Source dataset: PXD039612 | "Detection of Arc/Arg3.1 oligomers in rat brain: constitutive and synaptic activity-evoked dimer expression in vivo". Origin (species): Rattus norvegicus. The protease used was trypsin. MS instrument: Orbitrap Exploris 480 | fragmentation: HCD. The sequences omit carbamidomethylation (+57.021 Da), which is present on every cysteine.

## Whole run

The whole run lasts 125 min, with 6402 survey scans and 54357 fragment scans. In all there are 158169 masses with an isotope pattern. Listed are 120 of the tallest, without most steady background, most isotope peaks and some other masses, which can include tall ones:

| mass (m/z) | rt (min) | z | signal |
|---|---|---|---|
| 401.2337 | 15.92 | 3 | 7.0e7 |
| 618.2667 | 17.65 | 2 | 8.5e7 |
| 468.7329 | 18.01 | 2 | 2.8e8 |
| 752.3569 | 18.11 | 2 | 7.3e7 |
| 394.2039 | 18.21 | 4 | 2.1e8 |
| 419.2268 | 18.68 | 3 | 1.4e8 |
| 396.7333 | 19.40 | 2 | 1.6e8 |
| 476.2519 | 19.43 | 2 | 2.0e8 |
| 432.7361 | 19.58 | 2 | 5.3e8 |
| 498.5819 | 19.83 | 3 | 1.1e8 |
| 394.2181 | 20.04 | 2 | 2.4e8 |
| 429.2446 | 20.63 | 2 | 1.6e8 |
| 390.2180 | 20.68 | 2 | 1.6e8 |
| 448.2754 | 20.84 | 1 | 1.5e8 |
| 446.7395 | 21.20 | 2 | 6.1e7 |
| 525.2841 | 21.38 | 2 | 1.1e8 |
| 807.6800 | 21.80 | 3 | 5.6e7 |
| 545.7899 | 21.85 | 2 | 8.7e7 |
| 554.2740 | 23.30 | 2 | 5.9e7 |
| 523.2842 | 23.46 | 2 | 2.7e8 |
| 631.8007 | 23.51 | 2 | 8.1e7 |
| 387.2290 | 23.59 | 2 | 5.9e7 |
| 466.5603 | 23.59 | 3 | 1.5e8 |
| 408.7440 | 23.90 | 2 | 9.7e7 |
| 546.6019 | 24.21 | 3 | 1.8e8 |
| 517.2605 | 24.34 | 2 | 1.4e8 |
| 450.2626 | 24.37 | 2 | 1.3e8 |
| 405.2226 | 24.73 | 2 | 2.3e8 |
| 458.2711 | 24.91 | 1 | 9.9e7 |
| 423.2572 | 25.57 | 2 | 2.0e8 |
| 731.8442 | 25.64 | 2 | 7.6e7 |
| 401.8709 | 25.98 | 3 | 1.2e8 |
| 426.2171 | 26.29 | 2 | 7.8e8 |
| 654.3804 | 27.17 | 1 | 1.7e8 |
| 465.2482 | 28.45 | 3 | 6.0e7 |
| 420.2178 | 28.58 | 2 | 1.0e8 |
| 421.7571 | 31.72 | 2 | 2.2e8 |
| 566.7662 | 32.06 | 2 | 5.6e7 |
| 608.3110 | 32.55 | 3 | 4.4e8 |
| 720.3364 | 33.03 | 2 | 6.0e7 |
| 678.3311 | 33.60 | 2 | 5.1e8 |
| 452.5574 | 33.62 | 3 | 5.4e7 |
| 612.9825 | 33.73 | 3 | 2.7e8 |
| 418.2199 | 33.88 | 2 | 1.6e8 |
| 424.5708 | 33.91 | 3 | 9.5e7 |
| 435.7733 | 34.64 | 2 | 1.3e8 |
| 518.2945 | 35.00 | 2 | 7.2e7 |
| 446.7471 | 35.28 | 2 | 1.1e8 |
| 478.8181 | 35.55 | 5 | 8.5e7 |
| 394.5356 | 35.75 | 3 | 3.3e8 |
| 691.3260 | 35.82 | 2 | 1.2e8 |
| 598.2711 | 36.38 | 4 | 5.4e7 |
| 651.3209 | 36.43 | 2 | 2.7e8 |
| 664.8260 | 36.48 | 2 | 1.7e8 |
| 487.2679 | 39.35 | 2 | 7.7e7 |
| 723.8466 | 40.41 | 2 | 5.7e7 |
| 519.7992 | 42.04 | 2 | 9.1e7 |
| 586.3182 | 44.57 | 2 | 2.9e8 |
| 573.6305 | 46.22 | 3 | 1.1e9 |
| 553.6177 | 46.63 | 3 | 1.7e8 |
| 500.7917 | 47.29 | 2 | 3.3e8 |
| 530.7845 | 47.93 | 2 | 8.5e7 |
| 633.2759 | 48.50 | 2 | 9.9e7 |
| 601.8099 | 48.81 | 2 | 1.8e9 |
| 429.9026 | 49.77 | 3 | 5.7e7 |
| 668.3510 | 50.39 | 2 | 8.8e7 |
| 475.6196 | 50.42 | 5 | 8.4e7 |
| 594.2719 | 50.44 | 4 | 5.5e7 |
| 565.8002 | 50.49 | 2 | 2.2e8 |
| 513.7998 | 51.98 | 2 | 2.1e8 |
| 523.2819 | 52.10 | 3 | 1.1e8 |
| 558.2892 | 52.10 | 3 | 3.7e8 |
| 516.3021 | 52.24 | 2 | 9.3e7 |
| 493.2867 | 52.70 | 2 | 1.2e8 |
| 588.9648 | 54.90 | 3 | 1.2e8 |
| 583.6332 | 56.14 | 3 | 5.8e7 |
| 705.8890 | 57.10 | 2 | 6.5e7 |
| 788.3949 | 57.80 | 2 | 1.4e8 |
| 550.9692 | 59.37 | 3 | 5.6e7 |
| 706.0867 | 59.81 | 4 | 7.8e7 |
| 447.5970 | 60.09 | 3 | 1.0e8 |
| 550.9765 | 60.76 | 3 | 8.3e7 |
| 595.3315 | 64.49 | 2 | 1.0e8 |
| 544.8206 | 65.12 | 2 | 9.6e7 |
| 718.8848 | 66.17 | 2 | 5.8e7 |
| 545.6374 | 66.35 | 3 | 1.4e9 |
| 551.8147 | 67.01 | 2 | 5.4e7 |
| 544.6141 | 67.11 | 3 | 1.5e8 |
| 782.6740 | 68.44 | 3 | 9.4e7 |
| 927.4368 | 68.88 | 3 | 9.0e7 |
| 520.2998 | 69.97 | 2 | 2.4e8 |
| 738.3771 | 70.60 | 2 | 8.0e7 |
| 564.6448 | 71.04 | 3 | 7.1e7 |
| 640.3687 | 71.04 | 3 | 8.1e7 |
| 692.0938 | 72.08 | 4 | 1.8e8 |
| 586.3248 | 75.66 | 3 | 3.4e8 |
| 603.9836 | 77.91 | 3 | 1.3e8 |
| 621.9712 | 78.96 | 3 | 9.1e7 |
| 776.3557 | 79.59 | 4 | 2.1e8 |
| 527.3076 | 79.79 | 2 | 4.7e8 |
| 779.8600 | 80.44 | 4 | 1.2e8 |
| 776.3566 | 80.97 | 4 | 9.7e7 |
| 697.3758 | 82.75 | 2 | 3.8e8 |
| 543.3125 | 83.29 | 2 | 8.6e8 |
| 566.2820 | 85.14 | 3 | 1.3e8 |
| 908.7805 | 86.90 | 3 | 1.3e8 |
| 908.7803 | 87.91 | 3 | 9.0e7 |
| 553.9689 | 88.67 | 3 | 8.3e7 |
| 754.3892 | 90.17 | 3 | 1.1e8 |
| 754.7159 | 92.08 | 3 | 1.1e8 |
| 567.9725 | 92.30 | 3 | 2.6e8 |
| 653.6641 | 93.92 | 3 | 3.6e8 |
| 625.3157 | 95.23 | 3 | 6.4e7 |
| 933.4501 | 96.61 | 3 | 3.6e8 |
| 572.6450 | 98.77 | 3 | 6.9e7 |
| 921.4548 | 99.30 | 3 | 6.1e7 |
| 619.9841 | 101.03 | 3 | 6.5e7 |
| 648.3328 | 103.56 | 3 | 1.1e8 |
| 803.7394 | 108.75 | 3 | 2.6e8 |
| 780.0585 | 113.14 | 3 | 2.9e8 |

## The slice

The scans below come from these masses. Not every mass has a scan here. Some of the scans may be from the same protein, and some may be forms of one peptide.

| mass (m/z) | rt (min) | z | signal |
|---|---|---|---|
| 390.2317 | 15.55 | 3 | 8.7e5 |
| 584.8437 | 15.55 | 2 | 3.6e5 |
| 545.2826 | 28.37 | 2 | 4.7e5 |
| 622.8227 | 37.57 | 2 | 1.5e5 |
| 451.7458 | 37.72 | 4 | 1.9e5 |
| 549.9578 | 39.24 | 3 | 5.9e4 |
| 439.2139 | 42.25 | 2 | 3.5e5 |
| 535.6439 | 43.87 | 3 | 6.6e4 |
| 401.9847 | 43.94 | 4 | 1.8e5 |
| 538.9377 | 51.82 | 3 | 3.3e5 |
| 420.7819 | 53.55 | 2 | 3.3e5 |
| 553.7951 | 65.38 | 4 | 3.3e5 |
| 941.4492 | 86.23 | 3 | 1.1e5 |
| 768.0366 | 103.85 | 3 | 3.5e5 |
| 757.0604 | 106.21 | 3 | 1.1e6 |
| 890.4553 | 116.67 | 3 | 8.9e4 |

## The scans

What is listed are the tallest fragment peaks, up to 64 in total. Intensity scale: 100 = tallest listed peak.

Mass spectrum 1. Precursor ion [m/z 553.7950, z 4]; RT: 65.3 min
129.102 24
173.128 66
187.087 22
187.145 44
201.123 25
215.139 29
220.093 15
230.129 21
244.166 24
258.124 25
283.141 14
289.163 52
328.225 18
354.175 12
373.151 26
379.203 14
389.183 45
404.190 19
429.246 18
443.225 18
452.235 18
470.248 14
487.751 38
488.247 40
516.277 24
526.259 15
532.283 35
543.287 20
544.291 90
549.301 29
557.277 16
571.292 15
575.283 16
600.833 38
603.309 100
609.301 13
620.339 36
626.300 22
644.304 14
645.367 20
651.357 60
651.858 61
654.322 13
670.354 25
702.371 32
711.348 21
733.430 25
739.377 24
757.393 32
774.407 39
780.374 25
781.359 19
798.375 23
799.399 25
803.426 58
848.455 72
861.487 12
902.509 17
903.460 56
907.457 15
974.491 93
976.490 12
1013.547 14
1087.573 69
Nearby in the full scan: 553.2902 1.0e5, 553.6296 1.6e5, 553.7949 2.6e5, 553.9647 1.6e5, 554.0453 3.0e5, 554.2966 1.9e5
Assignment: N(deam)GKPAGQGSITILAEEIKDNR
Posterior probability: 0.90
Source protein: Copine 3 (Cpne3, D3ZLA3)
Peak identities:
* 974.49 = y8
* 544.29 = y9++
* 1087.57 = y9
* 173.13 = SI-CO internal
* 651.86 = y11++ isotope
* 651.36 = y11++
* 903.46 = y7
* 289.16 = y2
* 187.15 = IT-CO internal
* 774.41 = y6
* 600.83 = y10++
* 487.75 = y8++
* 532.28 = y4
* 757.39 = y6-NH3
* 215.14 = IT internal
* 549.30 = parent-H2O++++
* 780.37 = b9-H2O
* 201.12 = SI internal
* 798.38 = b9
* 711.35 = b8
* 645.37 = y5
* 404.19 = y3
* 781.36 = b9-NH3
* 452.24 = y7++
* 328.23 = ITI internal
* 443.23 = y7-H2O++
* 526.26 = b6
* 379.20 = y6-NH3++
* 283.14 = b3-H2O
* 654.32 = b7
* 354.18 = PAGQ internal

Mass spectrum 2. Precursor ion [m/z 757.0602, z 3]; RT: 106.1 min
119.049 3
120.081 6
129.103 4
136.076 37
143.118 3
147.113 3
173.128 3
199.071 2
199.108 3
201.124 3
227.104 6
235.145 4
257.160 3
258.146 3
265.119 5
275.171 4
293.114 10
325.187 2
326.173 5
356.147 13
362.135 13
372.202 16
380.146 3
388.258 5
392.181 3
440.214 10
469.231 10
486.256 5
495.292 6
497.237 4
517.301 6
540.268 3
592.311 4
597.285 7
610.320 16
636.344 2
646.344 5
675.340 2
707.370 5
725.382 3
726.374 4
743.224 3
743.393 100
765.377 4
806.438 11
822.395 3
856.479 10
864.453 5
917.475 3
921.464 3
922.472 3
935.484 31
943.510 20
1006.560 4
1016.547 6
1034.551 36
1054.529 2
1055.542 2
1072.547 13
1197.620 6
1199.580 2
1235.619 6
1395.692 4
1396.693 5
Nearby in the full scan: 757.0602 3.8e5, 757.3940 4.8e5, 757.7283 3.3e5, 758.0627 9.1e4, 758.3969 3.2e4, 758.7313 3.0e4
Assignment: LGPGGLDPVEVYESLPEELQK
Posterior probability: 0.99
Source protein: Hsp90 co-chaperone Cdc37 (Cdc37, Q63692)
Peak identities:
* 743.39 = y6
* 136.08 = Imm-Y
* 1034.55 = b11
* 935.48 = b10
* 943.51 = y8
* 610.32 = b7
* 372.20 = y6++
* 356.15 = PEE internal
* 1072.55 = y9
* 362.14 = YES-H2O internal
* 806.44 = b9
* 440.21 = PGGLD internal
* 293.11 = YE internal
* 469.23 = LPEE internal
* 856.48 = y7
* 597.29 = PEELQ internal
* 517.30 = y4
* 1197.62 = b12
* 1016.55 = b11-H2O
* 1235.62 = y10
* 495.29 = b6
* 227.10 = PE internal
* 265.12 = YE-CO internal
* 388.26 = y3
* 646.34 = y5
* 707.37 = b8
* 326.17 = LDP internal
* 1396.69 = b14-H2O isotope
* 1395.69 = b14-H2O
* 726.37 = y6-NH3
* 592.31 = b7-H2O
* 129.10 = y1-H2O
* 1006.56 = a11
* 275.17 = y2
* 143.12 = a2
* 392.18 = EVY internal
* 147.11 = y1
* 725.38 = y6-H2O
* 380.15 = YES internal
* 917.48 = b10-H2O
* 199.11 = PE-CO internal
* 201.12 = SL internal
* 173.13 = SL-CO internal
* 258.15 = y2-NH3
* 257.16 = y2-H2O
* 1055.54 = y9-NH3
* 325.19 = b4
* 1054.53 = y9-H2O

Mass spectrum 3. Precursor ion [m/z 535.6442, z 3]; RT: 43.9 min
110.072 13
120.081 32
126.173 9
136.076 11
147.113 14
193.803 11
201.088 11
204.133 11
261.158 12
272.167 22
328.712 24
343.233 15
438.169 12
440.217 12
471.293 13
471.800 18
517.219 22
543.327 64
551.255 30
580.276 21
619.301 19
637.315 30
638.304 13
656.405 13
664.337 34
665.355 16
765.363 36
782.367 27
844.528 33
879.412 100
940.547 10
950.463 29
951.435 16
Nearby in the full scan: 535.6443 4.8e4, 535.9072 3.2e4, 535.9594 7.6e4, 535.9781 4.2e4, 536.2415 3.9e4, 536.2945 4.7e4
Assignment: ENHGLLPPLYKPVK
Posterior probability: 0.90
Source protein: Transmembrane protein 130 (Tmem130, A0ABK0M060)
Peak identities:
* 664.34 = b6
* 844.53 = y7
* 551.26 = b5
* 343.23 = y3
* 147.11 = y1
* 471.29 = y8++
* 110.07 = Imm-H
* 438.17 = b4
* 136.08 = Imm-Y

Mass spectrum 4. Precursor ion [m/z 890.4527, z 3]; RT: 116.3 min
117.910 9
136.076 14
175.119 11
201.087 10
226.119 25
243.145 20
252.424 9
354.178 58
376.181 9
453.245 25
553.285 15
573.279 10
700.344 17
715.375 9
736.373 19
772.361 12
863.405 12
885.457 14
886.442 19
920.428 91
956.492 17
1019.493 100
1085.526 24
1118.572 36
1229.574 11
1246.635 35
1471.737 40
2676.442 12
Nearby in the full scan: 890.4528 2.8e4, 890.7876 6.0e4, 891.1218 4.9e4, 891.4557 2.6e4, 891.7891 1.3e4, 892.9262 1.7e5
Assignment: EALAQCVLAEIPQQVVGYFNTYR
Posterior probability: 0.99
Source protein: Copine 3 (Cpne3, D3ZLA3)
Peak identities:
* 1019.49 = y8
* 920.43 = y7
* 354.18 = PQQ internal
* 1471.74 = y12
* 1118.57 = y9
* 1246.64 = y10
* 453.25 = PQQV internal
* 226.12 = PQ internal
* 1085.53 = b10
* 736.37 = y12++
* 956.49 = b9
* 700.34 = y5
* 885.46 = b8
* 136.08 = Imm-Y
* 772.36 = b7
* 863.41 = y6
* 175.12 = y1
* 201.09 = b2

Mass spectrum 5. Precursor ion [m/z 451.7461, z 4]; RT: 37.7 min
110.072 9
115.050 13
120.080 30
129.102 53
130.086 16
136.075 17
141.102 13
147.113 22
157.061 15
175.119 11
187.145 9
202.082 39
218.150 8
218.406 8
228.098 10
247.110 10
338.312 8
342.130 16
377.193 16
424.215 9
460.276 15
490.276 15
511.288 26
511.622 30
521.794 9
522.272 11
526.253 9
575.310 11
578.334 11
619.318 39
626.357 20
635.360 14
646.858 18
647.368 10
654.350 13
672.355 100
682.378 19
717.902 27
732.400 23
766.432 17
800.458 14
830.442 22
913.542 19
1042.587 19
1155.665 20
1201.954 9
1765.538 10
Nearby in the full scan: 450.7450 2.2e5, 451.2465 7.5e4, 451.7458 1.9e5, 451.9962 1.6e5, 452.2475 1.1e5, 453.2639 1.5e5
Assignment: SNAPAAHLEIKPDELAK
Posterior probability: 0.99
Source protein: SPATS2-like protein (Spats2l, Q5U2T3)
Peak identities:
* 672.36 = y6
* 129.10 = y1-H2O
* 619.32 = PAAHLE internal
* 202.08 = b2
* 511.62 = y14+++ isotope
* 717.90 = y13++
* 511.29 = y14+++
* 147.11 = y1
* 1155.67 = y10
* 1042.59 = y9
* 913.54 = y8
* 682.38 = y12++
* 646.86 = y11++
* 766.43 = y14++
* 377.19 = PAAH internal
* 342.13 = PDE internal
* 130.09 = y1-NH3
* 460.28 = y4
* 490.28 = PAAHL internal
* 800.46 = y7
* 654.35 = y6-H2O
* 575.31 = y5
* 578.33 = y10++
* 110.07 = Imm-H
* 521.79 = y9++
* 526.25 = PDELA internal
* 218.15 = y2

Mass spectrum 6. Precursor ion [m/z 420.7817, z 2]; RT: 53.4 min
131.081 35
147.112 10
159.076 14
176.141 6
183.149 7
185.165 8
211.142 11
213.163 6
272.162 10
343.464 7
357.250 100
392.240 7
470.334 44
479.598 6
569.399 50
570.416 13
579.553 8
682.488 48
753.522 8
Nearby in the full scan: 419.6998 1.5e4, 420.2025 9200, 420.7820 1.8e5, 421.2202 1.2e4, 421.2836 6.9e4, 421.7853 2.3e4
Assignment: SALVLPIK
Posterior probability: 0.99
Source protein: Transmembrane protein 130 (Tmem130, A0ABK0M060)
Peak identities:
* 357.25 = y3
* 569.40 = y5
* 682.49 = y6
* 470.33 = y4
* 131.08 = a2
* 159.08 = b2
* 211.14 = LP internal
* 147.11 = y1
* 272.16 = b3
* 753.52 = y7
* 183.15 = LP-CO internal

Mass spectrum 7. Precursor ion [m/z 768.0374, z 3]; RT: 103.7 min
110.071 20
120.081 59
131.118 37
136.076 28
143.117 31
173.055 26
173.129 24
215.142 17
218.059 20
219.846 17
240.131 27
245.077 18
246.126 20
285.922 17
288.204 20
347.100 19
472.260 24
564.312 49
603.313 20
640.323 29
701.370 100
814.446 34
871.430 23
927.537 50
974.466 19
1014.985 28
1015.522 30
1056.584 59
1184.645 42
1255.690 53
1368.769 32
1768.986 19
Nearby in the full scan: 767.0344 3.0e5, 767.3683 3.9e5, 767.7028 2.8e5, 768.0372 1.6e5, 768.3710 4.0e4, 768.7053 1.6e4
Assignment: LCGETEDELAQELIHFELR
Posterior probability: 0.99
Source protein: Rho GTPase-activating protein 44 (Arhgap44, F1LQX4)
Peak identities:
* 701.37 = y5
* 120.08 = Imm-F
* 1056.58 = y8
* 1255.69 = y10
* 927.54 = y7
* 564.31 = y4
* 1184.65 = y9
* 814.45 = y6
* 1368.77 = y11
* 1014.99 = y17++
* 871.43 = y14++
* 110.07 = Imm-H
* 288.20 = y2
* 218.06 = CG internal
* 246.13 = a2
* 347.10 = CGE internal
* 245.08 = ED internal

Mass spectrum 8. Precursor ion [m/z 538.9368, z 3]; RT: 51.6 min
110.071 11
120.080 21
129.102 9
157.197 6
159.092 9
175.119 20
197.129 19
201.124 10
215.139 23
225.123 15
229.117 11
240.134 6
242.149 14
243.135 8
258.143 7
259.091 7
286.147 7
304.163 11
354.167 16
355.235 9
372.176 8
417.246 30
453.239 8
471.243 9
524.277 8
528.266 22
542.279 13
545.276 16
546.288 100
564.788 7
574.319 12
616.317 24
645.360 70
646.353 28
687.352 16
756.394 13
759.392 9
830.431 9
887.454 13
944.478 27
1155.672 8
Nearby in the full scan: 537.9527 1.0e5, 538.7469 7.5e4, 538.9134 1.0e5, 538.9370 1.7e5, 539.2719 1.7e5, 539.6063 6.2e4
Assignment: ELEVAEGGGQVELER
Posterior probability: 0.99
Source protein: Hsp90 co-chaperone Cdc37 (Cdc37, Q63692)
Peak identities:
* 546.29 = y4
* 645.36 = y5
* 417.25 = y3
* 944.48 = y9
* 215.14 = a2
* 528.27 = y10-H2O++
* 175.12 = y1
* 354.17 = b3-H2O
* 225.12 = b2-H2O
* 542.28 = b5
* 756.39 = y6-NH3
* 887.45 = y8
* 304.16 = y2
* 229.12 = EV internal
* 201.12 = EV-CO internal
* 830.43 = y7
* 471.24 = b4
* 243.14 = b2
* 372.18 = b3
* 453.24 = b4-H2O
* 524.28 = b5-H2O
* 286.15 = y2-H2O
Probably mixed in: LQLQLEEAAAQNQR (3+), giving b2 242.15, b3 355.24, y4 545.28, y5 616.32, y6 687.35

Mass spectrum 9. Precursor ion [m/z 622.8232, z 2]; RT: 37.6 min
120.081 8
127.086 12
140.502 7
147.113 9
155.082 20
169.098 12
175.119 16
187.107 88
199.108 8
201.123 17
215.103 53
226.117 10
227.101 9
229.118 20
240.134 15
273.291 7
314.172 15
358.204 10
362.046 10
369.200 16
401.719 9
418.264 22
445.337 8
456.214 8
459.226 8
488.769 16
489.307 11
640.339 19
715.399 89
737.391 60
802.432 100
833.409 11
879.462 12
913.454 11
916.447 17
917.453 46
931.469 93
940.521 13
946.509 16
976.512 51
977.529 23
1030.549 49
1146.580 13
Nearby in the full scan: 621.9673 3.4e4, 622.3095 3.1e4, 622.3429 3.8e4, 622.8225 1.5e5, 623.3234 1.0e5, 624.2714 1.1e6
Assignment: DVVESPEATGLK
Posterior probability: 0.99
Source protein: Transmembrane protein 130 (Tmem130, A0ABK0M060)
Peak identities:
* 802.43 = y8
* 931.47 = y9
* 715.40 = y7
* 187.11 = a2
* 215.10 = b2
* 1030.55 = y10
* 418.26 = y4
* 229.12 = VE internal
* 201.12 = VE-CO internal
* 314.17 = b3
* 489.31 = y5
* 913.45 = y9-H2O
* 358.20 = y7++
* 401.72 = y8++
* 147.11 = y1
* 227.10 = PE internal
* 199.11 = PE-CO internal

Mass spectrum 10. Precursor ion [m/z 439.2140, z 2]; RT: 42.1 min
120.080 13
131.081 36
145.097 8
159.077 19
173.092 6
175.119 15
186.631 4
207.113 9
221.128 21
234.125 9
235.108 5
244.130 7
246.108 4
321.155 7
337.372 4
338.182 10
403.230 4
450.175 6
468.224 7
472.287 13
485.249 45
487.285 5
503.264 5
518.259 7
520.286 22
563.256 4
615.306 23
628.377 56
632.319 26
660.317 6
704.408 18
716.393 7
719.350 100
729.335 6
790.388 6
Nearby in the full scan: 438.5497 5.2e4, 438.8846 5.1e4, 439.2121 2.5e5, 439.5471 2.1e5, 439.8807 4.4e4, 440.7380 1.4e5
Assignment: SASFFYR
Posterior probability: 0.99
Source protein: Transmembrane protein 130 (Tmem130, A0ABK0M060)
Peak identities:
* 719.35 = y5
* 485.25 = y3
* 131.08 = a2
* 632.32 = y4
* 159.08 = b2
* 175.12 = y1
* 120.08 = Imm-F
* 338.18 = y2
* 207.11 = SF-CO internal
* 468.22 = y3-NH3
* 321.16 = y2-NH3
* 790.39 = y6
* 235.11 = SF internal
* 246.11 = b3

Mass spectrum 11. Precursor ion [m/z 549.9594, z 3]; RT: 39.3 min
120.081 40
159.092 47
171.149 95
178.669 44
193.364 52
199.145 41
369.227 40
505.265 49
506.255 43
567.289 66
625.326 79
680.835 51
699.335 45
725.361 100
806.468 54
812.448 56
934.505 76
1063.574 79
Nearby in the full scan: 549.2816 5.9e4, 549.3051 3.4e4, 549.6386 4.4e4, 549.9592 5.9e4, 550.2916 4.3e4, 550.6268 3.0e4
Assignment: VVAEWEQTKLDTTK
Posterior probability: 0.90
Source protein: Transmembrane protein 130 (Tmem130, A0ABK0M060)
Peak identities:
* 725.36 = y12++
* 171.15 = a2
* 625.33 = y10++
* 1063.57 = y9
* 934.51 = y8
* 567.29 = b5-H2O
* 806.47 = y7
* 680.84 = y11-H2O++
* 159.09 = Imm-W
* 199.15 = b2

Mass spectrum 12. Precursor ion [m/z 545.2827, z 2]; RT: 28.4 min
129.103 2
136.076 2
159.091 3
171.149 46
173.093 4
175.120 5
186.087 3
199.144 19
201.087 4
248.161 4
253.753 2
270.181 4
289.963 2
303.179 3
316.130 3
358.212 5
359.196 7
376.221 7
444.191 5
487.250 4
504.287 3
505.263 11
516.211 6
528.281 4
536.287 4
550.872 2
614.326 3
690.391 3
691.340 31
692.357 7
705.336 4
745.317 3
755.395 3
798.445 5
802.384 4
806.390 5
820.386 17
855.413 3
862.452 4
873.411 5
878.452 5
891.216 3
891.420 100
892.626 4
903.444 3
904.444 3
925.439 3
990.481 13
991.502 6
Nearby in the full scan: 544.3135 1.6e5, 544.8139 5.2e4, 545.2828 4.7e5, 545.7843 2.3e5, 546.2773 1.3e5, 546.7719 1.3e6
Relative to scan 11, the neutral mass is about 558.31 Da lighter. Shared peaks include scan 11's b2. Moved by the same mass: scan 11's y7 to 248.16 (y2 here), y9 to 505.26 (y4 here).
Assignment: VVAEWEQTK
Posterior probability: 0.99
Source protein: Transmembrane protein 130 (Tmem130, A0ABK0M060)
Peak identities:
* 891.42 = y7
* 171.15 = a2
* 691.34 = y5
* 199.14 = b2
* 820.39 = y6
* 990.48 = y8
* 505.26 = y4
* 376.22 = y3
* 359.20 = y3-NH3
* 516.21 = AEWE internal
* 358.21 = y3-H2O
* 873.41 = y7-H2O
* 444.19 = WEQ internal
* 248.16 = y2
* 487.25 = y4-H2O
* 173.09 = AE-CO internal
* 270.18 = b3
* 802.38 = y6-H2O
* 201.09 = AE internal
* 159.09 = Imm-W
* 925.44 = b8-H2O
* 316.13 = EW internal
* 129.10 = y1-H2O

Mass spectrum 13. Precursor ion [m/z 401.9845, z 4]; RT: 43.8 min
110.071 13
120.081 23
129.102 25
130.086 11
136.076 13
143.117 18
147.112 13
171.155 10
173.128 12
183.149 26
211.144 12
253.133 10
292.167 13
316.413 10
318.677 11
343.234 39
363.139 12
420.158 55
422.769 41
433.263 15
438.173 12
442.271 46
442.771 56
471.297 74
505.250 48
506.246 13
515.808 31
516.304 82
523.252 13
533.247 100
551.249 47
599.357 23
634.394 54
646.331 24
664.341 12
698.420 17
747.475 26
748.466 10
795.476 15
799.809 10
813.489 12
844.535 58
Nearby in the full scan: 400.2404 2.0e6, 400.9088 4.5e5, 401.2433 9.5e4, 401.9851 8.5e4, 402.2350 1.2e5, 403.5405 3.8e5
Same neutral mass as scan 3, at another charge and at about the same time. Shared peaks include scan 3's b4, b6, y1, y3, y7 and y8++.
Assignment: ENHGLLPPLYKPVK
Posterior probability: 0.99
Source protein: Transmembrane protein 130 (Tmem130, A0ABK0M060)
Peak identities:
* 533.25 = b5-H2O
* 471.30 = y8++
* 844.54 = y7
* 420.16 = b4-H2O
* 634.39 = y5
* 422.77 = y7++
* 343.23 = y3
* 747.48 = y6
* 183.15 = LP-CO internal
* 129.10 = y1-H2O
* 646.33 = b6-H2O
* 599.36 = PPLYK internal
* 698.42 = PLYKPV internal
* 147.11 = y1
* 136.08 = Imm-Y
* 110.07 = Imm-H
* 292.17 = YK internal
* 363.14 = b3-H2O
* 211.14 = LP internal
* 664.34 = b6
* 438.17 = b4
* 130.09 = y1-NH3

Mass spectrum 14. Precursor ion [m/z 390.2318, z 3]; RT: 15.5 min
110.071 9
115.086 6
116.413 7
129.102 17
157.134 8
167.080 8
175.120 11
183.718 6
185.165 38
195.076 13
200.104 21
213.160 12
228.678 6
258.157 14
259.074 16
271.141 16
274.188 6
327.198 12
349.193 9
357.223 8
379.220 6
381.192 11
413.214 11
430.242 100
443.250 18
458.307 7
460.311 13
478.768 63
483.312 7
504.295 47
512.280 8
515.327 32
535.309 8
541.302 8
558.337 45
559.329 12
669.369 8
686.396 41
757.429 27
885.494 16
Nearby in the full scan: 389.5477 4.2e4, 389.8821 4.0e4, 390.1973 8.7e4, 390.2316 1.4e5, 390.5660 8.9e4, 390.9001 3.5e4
Assignment: VLAGAAQKPASR
Posterior probability: 0.99
Source protein: Pyruvate dehydrogenase E1 component subunit alpha, somatic form, mitochondrial (Pdha1, P26284)
Peak identities:
* 430.24 = y4
* 478.77 = y10++
* 558.34 = y5
* 686.40 = y6
* 185.17 = a2
* 757.43 = y7
* 200.10 = AQ internal
* 443.25 = y9++
* 271.14 = AAQ internal
* 885.49 = y9
* 213.16 = b2
* 175.12 = y1
* 413.21 = y4-NH3
* 535.31 = y11++
* 669.37 = y6-NH3
* 379.22 = y7++

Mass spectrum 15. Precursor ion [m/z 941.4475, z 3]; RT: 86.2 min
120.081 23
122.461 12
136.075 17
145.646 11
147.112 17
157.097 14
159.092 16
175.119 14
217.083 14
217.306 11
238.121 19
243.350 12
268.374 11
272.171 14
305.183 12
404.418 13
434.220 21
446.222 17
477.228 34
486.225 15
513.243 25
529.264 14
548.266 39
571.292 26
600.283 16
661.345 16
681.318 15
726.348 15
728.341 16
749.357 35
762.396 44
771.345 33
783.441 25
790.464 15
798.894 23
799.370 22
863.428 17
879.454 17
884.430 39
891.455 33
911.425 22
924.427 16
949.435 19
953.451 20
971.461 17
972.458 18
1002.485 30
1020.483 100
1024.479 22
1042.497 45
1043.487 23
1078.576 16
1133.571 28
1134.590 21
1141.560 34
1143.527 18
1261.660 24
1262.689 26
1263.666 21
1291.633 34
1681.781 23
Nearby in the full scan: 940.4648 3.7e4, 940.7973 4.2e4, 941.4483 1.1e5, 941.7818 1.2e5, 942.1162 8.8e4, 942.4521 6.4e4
Assignment: EHGYLGNLSAVSSSEGTIEETLNEASK
Posterior probability: 0.99
Source protein: Reticulon-4 (Rtn4, Q9JK11)
Peak identities:
* 1020.48 = y9
* 1042.50 = b10
* 762.40 = y7
* 884.43 = b8
* 548.27 = y5
* 1141.56 = b11
* 477.23 = b9-H2O++
* 1291.63 = y12
* 771.35 = b7
* 891.46 = y8
* 1002.49 = y9-H2O
* 1133.57 = y10
* 571.29 = b11++
* 513.24 = b10-NH3++
* 1681.78 = y16
* 1024.48 = b10-H2O
* 434.22 = y4
* 953.45 = b9-H2O
* 972.46 = b9 isotope
* 147.11 = y1
* 971.46 = b9
* 446.22 = y8++
* 136.08 = Imm-Y
* 600.28 = b5
* 661.35 = y6
* 486.23 = b9++
* 217.08 = SE internal
* 305.18 = y3

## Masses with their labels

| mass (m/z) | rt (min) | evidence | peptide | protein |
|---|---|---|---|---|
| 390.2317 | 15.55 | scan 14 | VLAGAAQKPASR | Pdha1 |
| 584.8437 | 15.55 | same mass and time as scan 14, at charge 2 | VLAGAAQKPASR | Pdha1 |
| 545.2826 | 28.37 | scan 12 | VVAEWEQTK | Tmem130 |
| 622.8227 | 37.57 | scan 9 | DVVESPEATGLK | Tmem130 |
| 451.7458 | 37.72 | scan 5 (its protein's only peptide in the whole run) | SNAPAAHLEIKPDELAK | Spats2l (rests on one peptide) |
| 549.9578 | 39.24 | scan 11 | VVAEWEQTKLDTTK | Tmem130 |
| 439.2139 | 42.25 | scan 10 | SASFFYR | Tmem130 |
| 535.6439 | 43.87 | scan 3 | ENHGLLPPLYKPVK | Tmem130 |
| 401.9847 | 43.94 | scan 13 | ENHGLLPPLYKPVK | Tmem130 |
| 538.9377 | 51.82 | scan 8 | ELEVAEGGGQVELER | Cdc37 |
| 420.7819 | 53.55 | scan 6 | SALVLPIK | Tmem130 |
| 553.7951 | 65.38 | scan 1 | N(deam)GKPAGQGSITILAEEIKDNR | Cpne3 |
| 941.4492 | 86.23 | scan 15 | EHGYLGNLSAVSSSEGTIEETLNEASK | Rtn4 |
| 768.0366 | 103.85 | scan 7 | LCGETEDELAQELIHFELR | Arhgap44 |
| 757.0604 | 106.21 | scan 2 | LGPGGLDPVEVYESLPEELQK | Cdc37 |
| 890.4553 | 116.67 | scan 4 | EALAQCVLAEIPQQVVGYFNTYR | Cpne3 |

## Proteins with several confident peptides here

- Scans 1 and 4: 2 peptides of Copine 3 (Cpne3, D3ZLA3). These scans cover residues 214-234 and 596-618 of its 628 residues.
- Scans 2 and 8: 2 peptides of Hsp90 co-chaperone Cdc37 (Cdc37, Q63692). These scans cover residues 70-84 and 288-308 of its 379 residues.
- Scans 3, 6, 9, 10, 11, 12 and 13: 6 peptides of Transmembrane protein 130 (Tmem130, A0ABK0M060). These scans cover residues 147-154, 196-202, 234-247, 394-405 and 429-442 of its 446 residues.